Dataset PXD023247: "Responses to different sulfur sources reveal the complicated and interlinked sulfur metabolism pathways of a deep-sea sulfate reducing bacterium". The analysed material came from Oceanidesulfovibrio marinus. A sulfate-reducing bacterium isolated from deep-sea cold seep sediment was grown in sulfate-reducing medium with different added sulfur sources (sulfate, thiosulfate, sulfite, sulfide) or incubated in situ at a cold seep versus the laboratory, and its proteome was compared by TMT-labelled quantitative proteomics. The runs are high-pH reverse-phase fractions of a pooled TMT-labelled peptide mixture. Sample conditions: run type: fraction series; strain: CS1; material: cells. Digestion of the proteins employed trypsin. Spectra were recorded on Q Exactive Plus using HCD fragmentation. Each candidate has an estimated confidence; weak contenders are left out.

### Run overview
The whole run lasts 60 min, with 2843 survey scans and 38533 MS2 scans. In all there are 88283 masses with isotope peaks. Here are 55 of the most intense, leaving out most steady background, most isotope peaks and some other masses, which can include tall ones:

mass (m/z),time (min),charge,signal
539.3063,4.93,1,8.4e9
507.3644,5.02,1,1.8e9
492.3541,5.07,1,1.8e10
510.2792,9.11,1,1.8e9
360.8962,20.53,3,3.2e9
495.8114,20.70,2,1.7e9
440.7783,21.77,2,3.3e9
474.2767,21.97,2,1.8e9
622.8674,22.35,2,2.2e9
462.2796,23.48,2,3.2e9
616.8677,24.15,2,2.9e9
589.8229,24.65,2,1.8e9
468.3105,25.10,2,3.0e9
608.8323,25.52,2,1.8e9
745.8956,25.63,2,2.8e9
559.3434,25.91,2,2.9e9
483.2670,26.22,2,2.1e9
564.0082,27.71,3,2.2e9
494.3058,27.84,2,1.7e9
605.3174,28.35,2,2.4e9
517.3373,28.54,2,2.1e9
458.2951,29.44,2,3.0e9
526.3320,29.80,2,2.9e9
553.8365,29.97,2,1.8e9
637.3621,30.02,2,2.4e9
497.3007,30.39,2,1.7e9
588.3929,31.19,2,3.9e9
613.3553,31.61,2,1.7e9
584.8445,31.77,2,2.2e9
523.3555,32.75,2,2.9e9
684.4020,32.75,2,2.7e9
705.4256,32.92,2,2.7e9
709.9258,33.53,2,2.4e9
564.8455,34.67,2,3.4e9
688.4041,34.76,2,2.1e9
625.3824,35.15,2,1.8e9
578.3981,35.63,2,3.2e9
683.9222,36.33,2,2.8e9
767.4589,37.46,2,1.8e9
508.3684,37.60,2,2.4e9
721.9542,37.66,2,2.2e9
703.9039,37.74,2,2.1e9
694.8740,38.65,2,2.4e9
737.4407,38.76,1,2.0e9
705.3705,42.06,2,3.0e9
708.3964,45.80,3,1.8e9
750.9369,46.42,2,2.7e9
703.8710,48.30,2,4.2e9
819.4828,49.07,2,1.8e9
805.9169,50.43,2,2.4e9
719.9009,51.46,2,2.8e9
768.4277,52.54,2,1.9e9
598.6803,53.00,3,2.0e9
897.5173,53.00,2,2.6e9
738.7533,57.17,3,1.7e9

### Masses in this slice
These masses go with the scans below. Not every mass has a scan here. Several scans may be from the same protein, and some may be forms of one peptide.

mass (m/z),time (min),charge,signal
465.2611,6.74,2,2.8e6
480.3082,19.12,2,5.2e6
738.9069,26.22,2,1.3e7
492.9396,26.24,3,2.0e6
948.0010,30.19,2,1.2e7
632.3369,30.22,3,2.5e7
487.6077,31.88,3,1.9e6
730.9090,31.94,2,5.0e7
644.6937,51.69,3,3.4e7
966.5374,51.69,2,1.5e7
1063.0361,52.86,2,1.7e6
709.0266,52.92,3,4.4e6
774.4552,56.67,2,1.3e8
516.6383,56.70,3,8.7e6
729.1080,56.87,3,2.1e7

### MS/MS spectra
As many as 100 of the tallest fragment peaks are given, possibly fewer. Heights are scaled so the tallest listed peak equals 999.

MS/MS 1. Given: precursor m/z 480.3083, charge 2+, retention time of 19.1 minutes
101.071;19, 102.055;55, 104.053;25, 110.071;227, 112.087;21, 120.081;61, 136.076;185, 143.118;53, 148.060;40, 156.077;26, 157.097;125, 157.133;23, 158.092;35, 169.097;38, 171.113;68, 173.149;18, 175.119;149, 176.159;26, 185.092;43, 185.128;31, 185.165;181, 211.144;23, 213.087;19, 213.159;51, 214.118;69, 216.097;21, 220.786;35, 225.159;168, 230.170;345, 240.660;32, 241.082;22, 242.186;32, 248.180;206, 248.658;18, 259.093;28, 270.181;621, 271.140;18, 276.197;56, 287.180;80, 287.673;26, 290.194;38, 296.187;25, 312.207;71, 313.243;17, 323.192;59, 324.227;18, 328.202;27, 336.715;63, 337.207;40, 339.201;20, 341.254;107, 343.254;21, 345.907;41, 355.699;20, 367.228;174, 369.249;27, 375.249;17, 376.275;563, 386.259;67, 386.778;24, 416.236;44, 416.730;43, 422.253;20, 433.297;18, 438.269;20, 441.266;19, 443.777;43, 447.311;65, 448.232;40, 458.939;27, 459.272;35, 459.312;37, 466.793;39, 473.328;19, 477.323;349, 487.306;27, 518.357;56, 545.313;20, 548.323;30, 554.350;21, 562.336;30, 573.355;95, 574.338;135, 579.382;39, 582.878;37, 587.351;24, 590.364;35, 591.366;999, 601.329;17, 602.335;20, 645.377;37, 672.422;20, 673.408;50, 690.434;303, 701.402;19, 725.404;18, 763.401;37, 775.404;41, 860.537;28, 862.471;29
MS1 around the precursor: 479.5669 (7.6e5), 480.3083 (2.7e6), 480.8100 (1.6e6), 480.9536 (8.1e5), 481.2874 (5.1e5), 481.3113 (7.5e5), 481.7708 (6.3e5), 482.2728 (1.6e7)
Leading candidate: VGLVNTK(tmt) (99%)
From: Ferrous iron transport protein A (E8L03_08720, A0ABX6NEL6)
Fragment ions: 143.118 internal GL-CO | 157.097 b_2 | 171.113 internal GL | 185.165 internal LV-CO | 213.159 internal LV | 214.118 internal VN | 216.097 internal NT | 230.170 cleaved tag | 242.186 a_3 | 270.181 b_3 | 336.715 y_4-H2O²⁺ | 337.207 y_4-NH3²⁺ | 341.254 a_4 | 369.249 b_4 | 376.275 y_1 | 459.312 y_2-H2O | 477.323 y_2 | 573.355 y_3-H2O | 574.338 y_3-NH3 | 591.366 y_3 | 672.422 y_4-H2O | 673.408 y_4-NH3 | 690.434 y_4 | 860.537 y_6

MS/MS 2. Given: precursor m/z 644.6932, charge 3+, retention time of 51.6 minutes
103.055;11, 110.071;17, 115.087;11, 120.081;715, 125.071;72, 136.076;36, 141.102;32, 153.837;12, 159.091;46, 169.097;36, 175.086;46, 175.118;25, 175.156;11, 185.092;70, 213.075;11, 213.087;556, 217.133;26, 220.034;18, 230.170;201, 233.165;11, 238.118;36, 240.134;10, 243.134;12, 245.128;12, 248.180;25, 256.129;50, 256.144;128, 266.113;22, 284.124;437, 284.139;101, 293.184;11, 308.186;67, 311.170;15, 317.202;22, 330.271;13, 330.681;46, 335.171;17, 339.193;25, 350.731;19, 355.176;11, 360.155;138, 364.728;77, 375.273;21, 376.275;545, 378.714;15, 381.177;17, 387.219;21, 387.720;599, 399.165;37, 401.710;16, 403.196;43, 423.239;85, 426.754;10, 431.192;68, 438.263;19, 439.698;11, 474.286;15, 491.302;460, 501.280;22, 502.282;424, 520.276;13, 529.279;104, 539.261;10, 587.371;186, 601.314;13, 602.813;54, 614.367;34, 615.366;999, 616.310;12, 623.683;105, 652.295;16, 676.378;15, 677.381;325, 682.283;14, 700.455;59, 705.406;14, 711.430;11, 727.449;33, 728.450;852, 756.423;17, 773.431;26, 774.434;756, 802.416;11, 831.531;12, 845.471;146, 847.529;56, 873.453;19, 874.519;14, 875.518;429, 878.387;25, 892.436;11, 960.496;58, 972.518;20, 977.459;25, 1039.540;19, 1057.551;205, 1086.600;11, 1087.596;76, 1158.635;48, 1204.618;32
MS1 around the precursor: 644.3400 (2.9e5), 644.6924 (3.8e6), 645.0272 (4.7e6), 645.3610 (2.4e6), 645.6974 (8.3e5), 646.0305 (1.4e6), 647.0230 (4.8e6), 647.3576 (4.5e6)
Leading candidate: (tmt)-SANIIFPDAPWDK(tmt) (99%)
From: Aldehyde dehydrogenase (E8L03_11520, A0ABX6NFZ2)
Fragment ions: 120.081 immonium F | 141.102 internal AP-CO | 159.091 immonium W | 169.097 internal AP | 185.092 internal PD-CO | 213.087 internal PD | 217.133 internal FP-CO | 230.170 cleaved tag | 245.128 internal FP | 256.144 internal PW-CO | 284.124 internal PDA | 284.139 internal PW | 317.202 b_1 | 330.681 y_3-NH3²⁺ | 339.193 y_3²⁺ | 355.176 internal APW | 360.155 internal FPD | 376.275 y_1 | 378.714 y_4-H2O²⁺ | 381.177 internal PDAP | 387.720 y_4²⁺ | 399.165 internal PWD | 423.239 y_5²⁺ | 431.192 internal FPDA | 474.286 a_3 | 491.302 y_2 | 502.282 b_3 | 520.276 y_7-H2O²⁺ | 529.279 y_7²⁺ | 587.371 a_4 | 602.813 y_8²⁺ | 615.366 b_4 | 677.381 y_3 | 682.283 internal PDAPWD | 700.455 a_5 | 728.450 b_5 | 756.423 y_4-H2O | 774.434 y_4 | 845.471 y_5 | 875.518 b_6 | 960.496 y_6 | 1039.540 y_7-H2O | 1057.551 y_7 | 1087.596 b_8 | 1158.635 b_9 | 1204.618 y_8

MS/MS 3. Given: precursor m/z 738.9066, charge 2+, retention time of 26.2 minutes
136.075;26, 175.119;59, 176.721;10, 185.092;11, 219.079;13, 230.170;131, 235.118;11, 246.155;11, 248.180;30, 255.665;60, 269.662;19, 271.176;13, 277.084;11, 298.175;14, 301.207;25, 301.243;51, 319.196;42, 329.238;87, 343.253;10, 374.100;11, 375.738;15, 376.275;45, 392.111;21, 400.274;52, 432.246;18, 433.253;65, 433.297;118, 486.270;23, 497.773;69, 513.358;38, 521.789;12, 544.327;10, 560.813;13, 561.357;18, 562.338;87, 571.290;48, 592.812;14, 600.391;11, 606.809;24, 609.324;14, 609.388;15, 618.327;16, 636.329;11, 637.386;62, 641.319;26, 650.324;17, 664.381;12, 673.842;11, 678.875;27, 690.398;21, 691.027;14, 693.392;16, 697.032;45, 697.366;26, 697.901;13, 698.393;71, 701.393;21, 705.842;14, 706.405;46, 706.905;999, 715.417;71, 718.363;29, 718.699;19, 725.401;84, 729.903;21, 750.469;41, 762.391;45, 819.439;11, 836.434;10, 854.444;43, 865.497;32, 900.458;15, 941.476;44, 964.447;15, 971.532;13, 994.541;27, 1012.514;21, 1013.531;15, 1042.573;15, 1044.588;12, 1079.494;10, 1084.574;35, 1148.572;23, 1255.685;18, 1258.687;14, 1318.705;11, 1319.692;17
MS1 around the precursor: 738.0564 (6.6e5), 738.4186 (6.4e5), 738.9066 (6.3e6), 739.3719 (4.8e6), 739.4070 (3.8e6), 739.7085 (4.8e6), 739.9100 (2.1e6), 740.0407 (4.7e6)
Leading candidate: (tmt)-VALSDGQAAM(ox)IR (90%)
From: Ferrous iron transport protein A (E8L03_08720, A0ABX6NEL6)
Fragment ions: 175.119 y_1 | 230.170 cleaved tag | 271.176 y_2-NH3 | 301.243 a_1 | 329.238 b_1 | 400.274 b_2 | 513.358 b_3 | 600.391 b_4 | 698.393 y_7-CH4SO | 706.905 precursor-CH4SO²⁺ | 715.417 b_5 | 729.903 precursor-H2O²⁺ | 762.391 y_7 | 964.447 y_9 | 971.532 b_8 | 1013.531 y_10-CH4SO | 1042.573 b_9 | 1084.574 y_11-CH4SO | 1148.572 y_11

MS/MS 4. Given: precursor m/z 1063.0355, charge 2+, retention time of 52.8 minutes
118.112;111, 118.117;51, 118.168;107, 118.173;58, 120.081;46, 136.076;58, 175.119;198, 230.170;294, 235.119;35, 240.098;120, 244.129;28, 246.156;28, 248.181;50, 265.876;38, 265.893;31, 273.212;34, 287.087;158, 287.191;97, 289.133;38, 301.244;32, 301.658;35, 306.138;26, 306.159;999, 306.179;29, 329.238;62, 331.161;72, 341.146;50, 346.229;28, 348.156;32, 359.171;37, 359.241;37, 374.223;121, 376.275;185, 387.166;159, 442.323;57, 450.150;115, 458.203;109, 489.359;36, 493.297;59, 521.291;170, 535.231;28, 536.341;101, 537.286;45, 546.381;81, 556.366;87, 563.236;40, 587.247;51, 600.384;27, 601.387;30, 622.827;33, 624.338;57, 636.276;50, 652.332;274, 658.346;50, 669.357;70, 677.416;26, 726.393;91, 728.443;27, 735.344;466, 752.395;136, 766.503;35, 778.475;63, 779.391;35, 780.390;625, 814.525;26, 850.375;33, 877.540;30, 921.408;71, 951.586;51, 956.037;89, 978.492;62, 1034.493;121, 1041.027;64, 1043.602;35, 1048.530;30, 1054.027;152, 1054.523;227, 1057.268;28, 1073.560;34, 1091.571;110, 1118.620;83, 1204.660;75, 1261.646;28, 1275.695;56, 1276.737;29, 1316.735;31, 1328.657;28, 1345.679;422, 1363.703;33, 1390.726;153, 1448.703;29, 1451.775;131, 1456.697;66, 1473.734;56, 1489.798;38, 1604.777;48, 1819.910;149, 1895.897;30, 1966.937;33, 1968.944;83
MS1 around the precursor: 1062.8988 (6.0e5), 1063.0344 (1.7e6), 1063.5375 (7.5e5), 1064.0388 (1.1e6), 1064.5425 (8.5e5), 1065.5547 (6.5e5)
Leading candidate: (tmt)-GSFMQPTILADVTNDMR (99%)
From: Aldehyde dehydrogenase (E8L03_11520, A0ABX6NFZ2)
Fragment ions: 120.081 immonium F | 175.119 y_1 | 230.170 cleaved tag | 287.191 b_1 | 289.133 y_2-NH3 | 306.159 y_2 | 346.229 a_2 | 374.223 b_2 | 458.203 internal MQPT | 493.297 a_3 | 521.291 b_3 | 535.231 y_4 | 624.338 a_4 | 636.276 y_5 | 652.332 b_4 | 735.344 y_6 | 752.395 a_5 | 780.390 b_5 | 850.375 y_7 | 921.408 y_8 | 978.492 b_7 | 1034.493 y_9 | 1054.027 precursor-H2O²⁺ | 1054.523 precursor-NH3²⁺ | 1073.560 b_8-H2O | 1091.571 b_8 | 1204.660 b_9 | 1275.695 b_10 | 1328.657 y_12-NH3 | 1345.679 y_12 | 1390.726 b_11 | 1456.697 y_13-NH3 | 1473.734 y_13 | 1489.798 b_12 | 1604.777 y_14 | 1819.910 b_15

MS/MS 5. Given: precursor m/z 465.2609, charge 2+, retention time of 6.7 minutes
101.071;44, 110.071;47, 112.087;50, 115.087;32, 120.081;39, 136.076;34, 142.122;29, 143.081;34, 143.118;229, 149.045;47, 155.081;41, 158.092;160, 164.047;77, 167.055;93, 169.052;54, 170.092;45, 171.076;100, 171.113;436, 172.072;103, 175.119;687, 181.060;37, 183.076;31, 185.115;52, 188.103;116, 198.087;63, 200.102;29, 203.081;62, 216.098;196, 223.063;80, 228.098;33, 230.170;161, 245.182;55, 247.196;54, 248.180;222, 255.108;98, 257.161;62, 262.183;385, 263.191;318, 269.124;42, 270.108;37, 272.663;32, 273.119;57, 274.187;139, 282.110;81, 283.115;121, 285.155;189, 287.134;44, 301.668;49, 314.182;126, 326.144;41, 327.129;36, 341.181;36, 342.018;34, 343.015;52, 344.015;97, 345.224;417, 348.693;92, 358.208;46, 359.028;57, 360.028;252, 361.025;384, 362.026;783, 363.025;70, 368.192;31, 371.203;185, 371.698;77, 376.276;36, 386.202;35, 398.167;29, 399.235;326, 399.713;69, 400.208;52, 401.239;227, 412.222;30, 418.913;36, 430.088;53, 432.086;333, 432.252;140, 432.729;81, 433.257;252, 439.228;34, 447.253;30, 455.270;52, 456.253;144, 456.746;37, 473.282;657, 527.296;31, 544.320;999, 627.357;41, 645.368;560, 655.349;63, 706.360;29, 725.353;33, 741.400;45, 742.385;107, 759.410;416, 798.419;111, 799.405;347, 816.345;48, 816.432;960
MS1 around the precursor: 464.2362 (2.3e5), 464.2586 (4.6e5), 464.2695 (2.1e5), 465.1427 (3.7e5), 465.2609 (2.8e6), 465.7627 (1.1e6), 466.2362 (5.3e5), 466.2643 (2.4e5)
Leading candidate: LGNTAQAVR (99%)
From: Tetratricopeptide repeat protein (E8L03_18175, A0ABX6NJ96)
Fragment ions: 101.071 immonium Q | 112.087 immonium R-NH3 | 143.118 a_2 | 158.092 y_1-NH3 | 171.113 b_2 | 172.072 internal GN | 175.119 y_1 | 188.103 internal NT-CO | 198.087 internal NT-H2O | 200.102 internal AQ | 216.098 internal NT | 255.108 internal GNT-H2O | 257.161 a_3 | 269.124 internal NTA-H2O | 272.663 y_5²⁺ | 273.119 internal GNT | 274.187 y_2 | 285.155 b_3 | 287.134 internal NTA | 314.182 y_6-H2O²⁺ | 345.224 y_3 | 358.208 a_4 | 368.192 b_4-H2O | 371.203 y_7-H2O²⁺ | 371.698 y_7-NH3²⁺ | 386.202 b_4 | 399.713 y_8-H2O²⁺ | 400.208 y_8-NH3²⁺ | 439.228 b_5-H2O | 455.270 y_4-H2O | 456.253 precursor-H2O²⁺ | 456.746 precursor-NH3²⁺ | 473.282 y_4 | 527.296 y_5-NH3 | 544.320 y_5 | 627.357 y_6-H2O | 645.368 y_6 | 741.400 y_7-H2O | 742.385 y_7-NH3 | 759.410 y_7 | 798.419 y_8-H2O | 799.405 y_8-NH3 | 816.432 y_8

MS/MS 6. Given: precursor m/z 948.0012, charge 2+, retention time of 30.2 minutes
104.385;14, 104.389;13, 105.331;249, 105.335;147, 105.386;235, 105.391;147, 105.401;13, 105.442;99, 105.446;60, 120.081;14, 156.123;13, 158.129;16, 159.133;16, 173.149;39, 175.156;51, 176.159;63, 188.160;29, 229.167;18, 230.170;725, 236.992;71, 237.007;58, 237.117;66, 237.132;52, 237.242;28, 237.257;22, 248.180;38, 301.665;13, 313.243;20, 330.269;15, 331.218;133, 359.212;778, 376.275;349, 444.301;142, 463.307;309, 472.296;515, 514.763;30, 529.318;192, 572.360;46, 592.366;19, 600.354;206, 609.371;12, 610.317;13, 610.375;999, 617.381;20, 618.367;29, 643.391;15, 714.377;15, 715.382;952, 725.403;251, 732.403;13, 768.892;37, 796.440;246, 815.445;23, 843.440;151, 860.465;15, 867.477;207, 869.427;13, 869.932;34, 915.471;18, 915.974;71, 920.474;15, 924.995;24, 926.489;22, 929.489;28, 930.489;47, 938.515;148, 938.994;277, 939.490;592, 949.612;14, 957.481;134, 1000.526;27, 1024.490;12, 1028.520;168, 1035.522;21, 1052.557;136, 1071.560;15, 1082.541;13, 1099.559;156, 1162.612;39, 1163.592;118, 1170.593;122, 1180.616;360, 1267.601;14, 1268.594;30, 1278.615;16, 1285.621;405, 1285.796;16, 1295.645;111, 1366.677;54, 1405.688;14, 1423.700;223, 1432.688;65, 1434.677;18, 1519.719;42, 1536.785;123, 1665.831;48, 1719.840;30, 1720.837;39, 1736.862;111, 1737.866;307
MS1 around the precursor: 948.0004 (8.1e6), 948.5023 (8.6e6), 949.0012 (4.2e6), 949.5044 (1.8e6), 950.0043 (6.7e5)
Leading candidate: (tmt)-EIGADQNAAADFSK(tmt) (99%)
From: Tetratricopeptide repeat protein (E8L03_18175, A0ABX6NJ96)
Fragment ions: 120.081 immonium F | 230.170 cleaved tag | 331.218 a_1 | 359.212 b_1 | 376.275 y_1 | 444.301 a_2 | 463.307 y_2 | 472.296 b_2 | 529.318 b_3 | 572.360 a_4 | 592.366 y_3-H2O | 600.354 b_4 | 610.375 y_3 | 715.382 b_5 | 725.403 y_4 | 768.892 y_13²⁺ | 796.440 y_5 | 815.445 a_6 | 843.440 b_6 | 867.477 y_6 | 929.489 a_7 | 938.515 y_7 | 938.994 precursor-H2O²⁺ | 939.490 precursor-NH3²⁺ | 957.481 b_7 | 1000.526 a_8 | 1028.520 b_8 | 1035.522 y_8-NH3 | 1052.557 y_8 | 1071.560 a_9 | 1099.559 b_9 | 1162.612 y_9-H2O | 1163.592 y_9-NH3 | 1170.593 b_10 | 1180.616 y_9 | 1267.601 b_11-H2O | 1268.594 b_11-NH3 | 1278.615 y_10-NH3 | 1285.621 b_11 | 1295.645 y_10 | 1366.677 y_11 | 1405.688 y_12-H2O | 1423.700 y_12 | 1432.688 b_12 | 1519.719 b_13 | 1536.785 y_13

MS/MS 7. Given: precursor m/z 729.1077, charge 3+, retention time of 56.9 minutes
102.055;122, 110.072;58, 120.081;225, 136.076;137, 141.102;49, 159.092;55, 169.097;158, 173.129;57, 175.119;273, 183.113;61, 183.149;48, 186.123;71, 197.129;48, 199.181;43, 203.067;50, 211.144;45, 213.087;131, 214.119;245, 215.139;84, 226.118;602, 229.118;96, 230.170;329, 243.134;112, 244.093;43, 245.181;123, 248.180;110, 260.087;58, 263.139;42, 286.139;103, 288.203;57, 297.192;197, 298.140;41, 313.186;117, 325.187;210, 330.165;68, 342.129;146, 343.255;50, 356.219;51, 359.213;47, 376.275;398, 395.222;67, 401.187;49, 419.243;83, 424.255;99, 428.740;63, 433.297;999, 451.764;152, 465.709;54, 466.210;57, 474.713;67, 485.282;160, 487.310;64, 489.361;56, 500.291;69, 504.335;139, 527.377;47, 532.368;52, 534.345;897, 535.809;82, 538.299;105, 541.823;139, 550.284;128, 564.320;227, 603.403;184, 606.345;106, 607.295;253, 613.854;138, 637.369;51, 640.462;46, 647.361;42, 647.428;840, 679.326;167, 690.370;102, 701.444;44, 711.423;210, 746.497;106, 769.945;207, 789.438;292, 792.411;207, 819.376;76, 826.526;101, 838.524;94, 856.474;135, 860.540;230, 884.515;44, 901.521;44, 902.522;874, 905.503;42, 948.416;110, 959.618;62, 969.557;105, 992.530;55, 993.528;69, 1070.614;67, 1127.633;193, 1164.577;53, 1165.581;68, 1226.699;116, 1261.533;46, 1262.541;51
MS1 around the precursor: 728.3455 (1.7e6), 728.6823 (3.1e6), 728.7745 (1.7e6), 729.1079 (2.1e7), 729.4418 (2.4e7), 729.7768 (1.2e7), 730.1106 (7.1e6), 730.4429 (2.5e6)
Leading candidate: (tmt)-LM(ox)AEVLPAGVVNVITGK(tmt) (99%)
From: Aldehyde dehydrogenase (E8L03_11520, A0ABX6NFZ2)
Fragment ions: 102.055 immonium E | 226.118 internal PAG | 230.170 cleaved tag | 313.186 internal VVN | 325.187 internal PAGV | 343.255 b_1 | 376.275 y_1 | 424.255 internal PAGVV | 433.297 y_2 | 534.345 y_3 | 538.299 internal PAGVVN | 647.428 y_4 | 690.370 b_4 | 746.497 y_5 | 789.438 b_5 | 838.524 b_6-CH4SO | 860.540 y_6 | 884.515 b_6-H2O | 902.522 b_6 | 959.618 y_7 | 1070.614 b_8 | 1127.633 b_9 | 1226.699 b_10
Probable co-eluting peptide: (tmt)-EM(ox)TPDEAGDSLLEMMLR, charge 3, m/z 728.35; its peaks: 175.119 y_1 | 288.203 y_2 | 419.243 y_3 | 550.284 y_4 | 607.295 b_3 | 679.326 y_5 | 792.411 y_6 | 819.376 b_5 | 948.416 b_6 | 992.530 y_8 | 1164.577 y_10

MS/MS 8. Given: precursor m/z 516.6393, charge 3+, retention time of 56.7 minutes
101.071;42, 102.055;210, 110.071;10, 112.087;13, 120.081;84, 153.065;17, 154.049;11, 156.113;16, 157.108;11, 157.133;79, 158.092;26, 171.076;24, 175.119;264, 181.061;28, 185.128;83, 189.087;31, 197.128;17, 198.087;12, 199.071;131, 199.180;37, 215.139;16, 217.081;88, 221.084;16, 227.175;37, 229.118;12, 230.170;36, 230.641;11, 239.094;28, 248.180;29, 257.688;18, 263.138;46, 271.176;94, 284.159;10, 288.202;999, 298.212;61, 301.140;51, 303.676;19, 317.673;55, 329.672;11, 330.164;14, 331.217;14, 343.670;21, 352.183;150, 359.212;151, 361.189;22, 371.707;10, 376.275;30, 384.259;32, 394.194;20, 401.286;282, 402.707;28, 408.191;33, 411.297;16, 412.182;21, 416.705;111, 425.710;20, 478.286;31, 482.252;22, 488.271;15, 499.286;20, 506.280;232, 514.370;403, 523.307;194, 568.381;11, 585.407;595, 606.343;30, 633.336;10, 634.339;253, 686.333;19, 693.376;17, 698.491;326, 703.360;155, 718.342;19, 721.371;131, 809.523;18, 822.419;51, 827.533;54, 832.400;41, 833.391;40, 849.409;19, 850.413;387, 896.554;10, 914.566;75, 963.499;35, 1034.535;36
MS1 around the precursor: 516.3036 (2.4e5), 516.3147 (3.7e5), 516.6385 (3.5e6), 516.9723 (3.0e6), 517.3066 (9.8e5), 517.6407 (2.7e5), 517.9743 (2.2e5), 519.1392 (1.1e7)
Leading candidate: (tmt)-EFQSELALLLR (99%)
From: Tryptophan synthase beta chain (trpB, A0ABX6NHZ3)
Fragment ions: 101.071 immonium Q | 102.055 immonium E | 112.087 immonium R-NH3 | 120.081 immonium F | 157.108 y_1-H2O | 157.133 internal LA-CO | 158.092 y_1-NH3 | 175.119 y_1 | 185.128 internal LA | 189.087 internal SE-CO | 199.071 internal SE-H2O | 199.180 internal LL-CO | 217.081 internal SE | 227.175 internal LL | 230.170 cleaved tag | 257.688 y_4²⁺ | 271.176 y_2-NH3 | 288.202 y_2 | 298.212 internal LAL | 330.164 internal SEL | 331.217 a_1 | 359.212 b_1 | 384.259 y_3-NH3 | 401.286 y_3 | 411.297 internal LALL | 478.286 a_2 | 488.271 b_2-H2O | 506.280 b_2 | 514.370 y_4 | 568.381 y_5-NH3 | 585.407 y_5 | 606.343 a_3 | 634.339 b_3 | 693.376 a_4 | 698.491 y_6 | 703.360 b_4-H2O | 721.371 b_4 | 809.523 y_7-H2O | 822.419 a_5 | 827.533 y_7 | 832.400 b_5-H2O | 833.391 b_5-NH3 | 850.413 b_5 | 896.554 y_8-H2O | 914.566 y_8 | 963.499 b_6 | 1034.535 b_7

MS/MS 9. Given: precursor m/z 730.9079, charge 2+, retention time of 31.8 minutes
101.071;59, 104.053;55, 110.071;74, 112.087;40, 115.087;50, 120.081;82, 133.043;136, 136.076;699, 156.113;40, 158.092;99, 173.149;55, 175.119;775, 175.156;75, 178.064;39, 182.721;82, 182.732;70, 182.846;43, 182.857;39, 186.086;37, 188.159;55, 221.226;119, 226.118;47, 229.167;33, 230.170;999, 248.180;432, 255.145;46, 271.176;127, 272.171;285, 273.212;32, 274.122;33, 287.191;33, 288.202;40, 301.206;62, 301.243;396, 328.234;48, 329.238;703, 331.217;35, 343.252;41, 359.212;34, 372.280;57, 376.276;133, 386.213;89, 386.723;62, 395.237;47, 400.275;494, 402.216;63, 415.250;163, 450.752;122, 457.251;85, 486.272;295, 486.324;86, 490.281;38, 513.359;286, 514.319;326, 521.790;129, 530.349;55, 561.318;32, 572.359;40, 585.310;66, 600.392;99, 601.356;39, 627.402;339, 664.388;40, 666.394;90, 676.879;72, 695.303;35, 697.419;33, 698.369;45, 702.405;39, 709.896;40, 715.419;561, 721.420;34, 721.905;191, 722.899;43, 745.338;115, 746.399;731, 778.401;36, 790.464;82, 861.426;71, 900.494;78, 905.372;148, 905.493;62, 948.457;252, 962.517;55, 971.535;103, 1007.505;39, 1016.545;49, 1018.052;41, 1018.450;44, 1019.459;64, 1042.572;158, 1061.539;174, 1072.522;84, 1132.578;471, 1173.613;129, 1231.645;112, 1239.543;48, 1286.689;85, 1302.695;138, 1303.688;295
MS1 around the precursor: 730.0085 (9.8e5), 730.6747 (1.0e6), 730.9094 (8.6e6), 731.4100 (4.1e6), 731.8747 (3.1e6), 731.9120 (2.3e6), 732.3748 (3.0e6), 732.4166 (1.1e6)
Against scan 3, this peptide measures about 16.00 Da lighter. Recurring here: that scan's b_1, b_2, b_3, b_4, b_5, b_8, b_9 and y_1. Moved by the same mass: scan 3's y_7 to 746.399, y_9 to 948.457, y_11 to 1132.578.
Leading candidate: (tmt)-VALSDGQAAMIR (99%)
From: Ferrous iron transport protein A (E8L03_08720, A0ABX6NEL6)
Fragment ions: 101.071 immonium Q | 104.053 immonium M | 112.087 immonium R-NH3 | 158.092 y_1-NH3 | 175.119 y_1 | 186.086 internal GQ | 230.170 cleaved tag | 271.176 y_2-NH3 | 274.122 internal AAM | 288.202 y_2 | 301.243 a_1 | 329.238 b_1 | 372.280 a_2 | 400.275 b_2 | 402.216 y_3-NH3 | 490.281 y_4 | 513.359 b_3 | 561.318 y_5 | 600.392 b_4 | 715.419 b_5 | 721.905 precursor-H2O²⁺ | 746.399 y_7 | 861.426 y_8 | 900.494 b_7 | 948.457 y_9 | 971.535 b_8 | 1042.572 b_9 | 1061.539 y_10 | 1132.578 y_11 | 1173.613 b_10 | 1286.689 b_11

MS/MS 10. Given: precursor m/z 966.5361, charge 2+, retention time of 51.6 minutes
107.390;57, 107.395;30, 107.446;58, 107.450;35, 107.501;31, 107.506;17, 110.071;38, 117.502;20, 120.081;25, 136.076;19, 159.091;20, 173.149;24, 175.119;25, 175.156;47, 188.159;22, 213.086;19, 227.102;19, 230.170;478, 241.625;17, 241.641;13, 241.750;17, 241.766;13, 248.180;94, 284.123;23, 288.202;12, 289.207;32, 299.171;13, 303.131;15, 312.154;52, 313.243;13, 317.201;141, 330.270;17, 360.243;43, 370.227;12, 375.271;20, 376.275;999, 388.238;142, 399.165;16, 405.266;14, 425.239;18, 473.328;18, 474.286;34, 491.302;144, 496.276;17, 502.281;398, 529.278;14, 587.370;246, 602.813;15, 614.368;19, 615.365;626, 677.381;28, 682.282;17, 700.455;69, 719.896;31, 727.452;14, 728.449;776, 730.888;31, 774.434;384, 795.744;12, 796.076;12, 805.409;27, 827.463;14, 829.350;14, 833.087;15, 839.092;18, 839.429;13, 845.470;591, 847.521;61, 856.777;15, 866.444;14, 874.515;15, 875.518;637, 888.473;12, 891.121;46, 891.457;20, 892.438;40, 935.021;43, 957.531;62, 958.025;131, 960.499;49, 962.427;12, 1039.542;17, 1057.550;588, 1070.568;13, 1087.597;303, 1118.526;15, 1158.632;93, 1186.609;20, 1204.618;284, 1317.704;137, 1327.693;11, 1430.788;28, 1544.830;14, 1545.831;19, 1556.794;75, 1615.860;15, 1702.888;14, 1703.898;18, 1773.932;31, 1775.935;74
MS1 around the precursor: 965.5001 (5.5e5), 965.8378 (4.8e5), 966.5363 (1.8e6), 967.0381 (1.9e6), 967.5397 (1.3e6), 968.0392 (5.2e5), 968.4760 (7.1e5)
The same neutral mass as scan 2, at another charge and at about the same time. The peaks in common include scan 2's y_3, y_4, y_5, y_6, y_7, y_7²⁺, y_8 and y_8²⁺.
Leading candidate: (tmt)-SANIIFPDAPWDK(tmt) (99%)
From: Aldehyde dehydrogenase (E8L03_11520, A0ABX6NFZ2)
Fragment ions: 120.081 immonium F | 159.091 immonium W | 213.086 internal PD | 230.170 cleaved tag | 284.123 internal PDA | 289.207 a_1 | 299.171 internal ANI | 317.201 b_1 | 360.243 a_2 | 370.227 b_2-H2O | 376.275 y_1 | 388.238 b_2 | 399.165 internal PWD | 474.286 a_3 | 491.302 y_2 | 502.281 b_3 | 529.278 y_7²⁺ | 587.370 a_4 | 602.813 y_8²⁺ | 615.365 b_4 | 677.381 y_3 | 682.282 internal PDAPWD | 700.455 a_5 | 728.449 b_5 | 774.434 y_4 | 827.463 y_5-H2O | 845.470 y_5 | 847.521 a_6 | 875.518 b_6 | 957.531 precursor-H2O²⁺ | 958.025 precursor-NH3²⁺ | 960.499 y_6 | 1039.542 y_7-H2O | 1057.550 y_7 | 1070.568 b_8-NH3 | 1087.597 b_8 | 1158.632 b_9 | 1186.609 y_8-H2O | 1204.618 y_8 | 1317.704 y_9 | 1430.788 y_10 | 1544.830 y_11 | 1545.831 y_11 M+1 | 1556.794 b_12 | 1615.860 y_12

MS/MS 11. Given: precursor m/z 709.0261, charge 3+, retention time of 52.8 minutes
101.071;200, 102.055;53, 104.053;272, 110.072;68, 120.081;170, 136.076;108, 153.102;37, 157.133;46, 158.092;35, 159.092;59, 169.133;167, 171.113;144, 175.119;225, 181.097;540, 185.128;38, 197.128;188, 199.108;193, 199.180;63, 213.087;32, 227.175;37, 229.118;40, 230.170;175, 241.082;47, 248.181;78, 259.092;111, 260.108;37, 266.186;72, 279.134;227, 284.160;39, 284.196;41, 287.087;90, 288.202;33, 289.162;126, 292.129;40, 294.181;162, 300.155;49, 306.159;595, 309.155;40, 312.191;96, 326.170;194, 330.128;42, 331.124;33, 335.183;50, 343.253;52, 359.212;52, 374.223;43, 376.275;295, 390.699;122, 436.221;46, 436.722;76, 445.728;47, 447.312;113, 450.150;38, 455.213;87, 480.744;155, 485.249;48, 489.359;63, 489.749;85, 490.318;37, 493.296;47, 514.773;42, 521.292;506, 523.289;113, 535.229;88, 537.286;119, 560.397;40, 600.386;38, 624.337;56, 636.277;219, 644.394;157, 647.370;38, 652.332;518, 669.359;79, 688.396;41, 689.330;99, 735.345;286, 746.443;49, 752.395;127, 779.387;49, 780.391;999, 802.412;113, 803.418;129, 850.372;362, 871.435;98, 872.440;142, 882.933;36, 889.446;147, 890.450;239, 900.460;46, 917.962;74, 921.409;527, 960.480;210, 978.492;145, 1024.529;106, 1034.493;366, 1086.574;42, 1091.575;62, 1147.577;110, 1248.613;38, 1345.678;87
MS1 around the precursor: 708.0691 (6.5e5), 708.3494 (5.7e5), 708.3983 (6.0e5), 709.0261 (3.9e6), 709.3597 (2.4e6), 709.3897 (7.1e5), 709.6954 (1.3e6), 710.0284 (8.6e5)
Same neutral mass as scan 4, in a different charge state and at about the same time. Recurring here: scan 4's y_2, y_4, y_5, y_6, y_7, y_8, y_9 and y_12.
Leading candidate: (tmt)-GSFMQPTILADVTNDMR (99%)
From: Aldehyde dehydrogenase (E8L03_11520, A0ABX6NFZ2)
Fragment ions: 101.071 immonium Q | 104.053 immonium M | 120.081 immonium F | 157.133 internal LA-CO | 158.092 y_1-NH3 | 171.113 internal PT-CO | 175.119 y_1 | 181.097 internal PT-H2O | 185.128 internal LA | 199.108 internal PT | 199.180 internal IL-CO | 227.175 internal IL | 230.170 cleaved tag | 260.108 internal MQ | 294.181 internal PTI-H2O | 300.155 internal LAD | 306.159 y_2 | 312.191 internal PTI | 331.124 internal TND | 374.223 b_2 | 493.296 a_3 | 521.292 b_3 | 535.229 y_4 | 624.337 a_4 | 636.277 y_5 | 652.332 b_4 | 735.345 y_6 | 752.395 a_5 | 780.391 b_5 | 850.372 y_7 | 921.409 y_8 | 960.480 b_7-H2O | 978.492 b_7 | 1034.493 y_9 | 1091.575 b_8 | 1147.577 y_10 | 1248.613 y_11 | 1345.678 y_12

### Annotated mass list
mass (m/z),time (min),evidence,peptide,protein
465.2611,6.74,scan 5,LGNTAQAVR,Tetratricopeptide repeat protein (A0ABX6NJ96)
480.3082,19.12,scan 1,VGLVNTK(tmt),Ferrous iron transport protein A (A0ABX6NEL6)
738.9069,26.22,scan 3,(tmt)-VALSDGQAAM(ox)IR,Ferrous iron transport protein A (A0ABX6NEL6)
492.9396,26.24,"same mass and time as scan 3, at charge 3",(tmt)-VALSDGQAAM(ox)IR,Ferrous iron transport protein A (A0ABX6NEL6)
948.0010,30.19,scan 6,(tmt)-EIGADQNAAADFSK(tmt),Tetratricopeptide repeat protein (A0ABX6NJ96)
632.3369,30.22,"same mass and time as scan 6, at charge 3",(tmt)-EIGADQNAAADFSK(tmt),Tetratricopeptide repeat protein (A0ABX6NJ96)
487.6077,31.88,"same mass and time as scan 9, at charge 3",(tmt)-VALSDGQAAMIR,Ferrous iron transport protein A (A0ABX6NEL6)
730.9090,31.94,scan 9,(tmt)-VALSDGQAAMIR,Ferrous iron transport protein A (A0ABX6NEL6)
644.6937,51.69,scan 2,(tmt)-SANIIFPDAPWDK(tmt),Aldehyde dehydrogenase (A0ABX6NFZ2)
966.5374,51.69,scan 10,(tmt)-SANIIFPDAPWDK(tmt),Aldehyde dehydrogenase (A0ABX6NFZ2)
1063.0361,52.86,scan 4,(tmt)-GSFMQPTILADVTNDMR,Aldehyde dehydrogenase (A0ABX6NFZ2)
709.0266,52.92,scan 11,(tmt)-GSFMQPTILADVTNDMR,Aldehyde dehydrogenase (A0ABX6NFZ2)
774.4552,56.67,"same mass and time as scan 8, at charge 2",(tmt)-EFQSELALLLR,trpB
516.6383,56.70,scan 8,(tmt)-EFQSELALLLR,trpB
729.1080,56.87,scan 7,(tmt)-LM(ox)AEVLPAGVVNVITGK(tmt),Aldehyde dehydrogenase (A0ABX6NFZ2)

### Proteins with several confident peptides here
- Scans 1, 3 and 9: 2 peptides of Ferrous iron transport protein A (E8L03_08720, A0ABX6NEL6). These scans cover residues 55-61 and 149-160 of its 251 residues.
- Scans 2, 4, 7, 10 and 11: 3 peptides of Aldehyde dehydrogenase (E8L03_11520, A0ABX6NFZ2). These scans cover residues 193-209, 257-269 and 366-382 of its 491 residues.
- Scans 5 and 6: 2 peptides of Tetratricopeptide repeat protein (E8L03_18175, A0ABX6NJ96). These scans cover residues 239-252 and 308-316 of its 378 residues.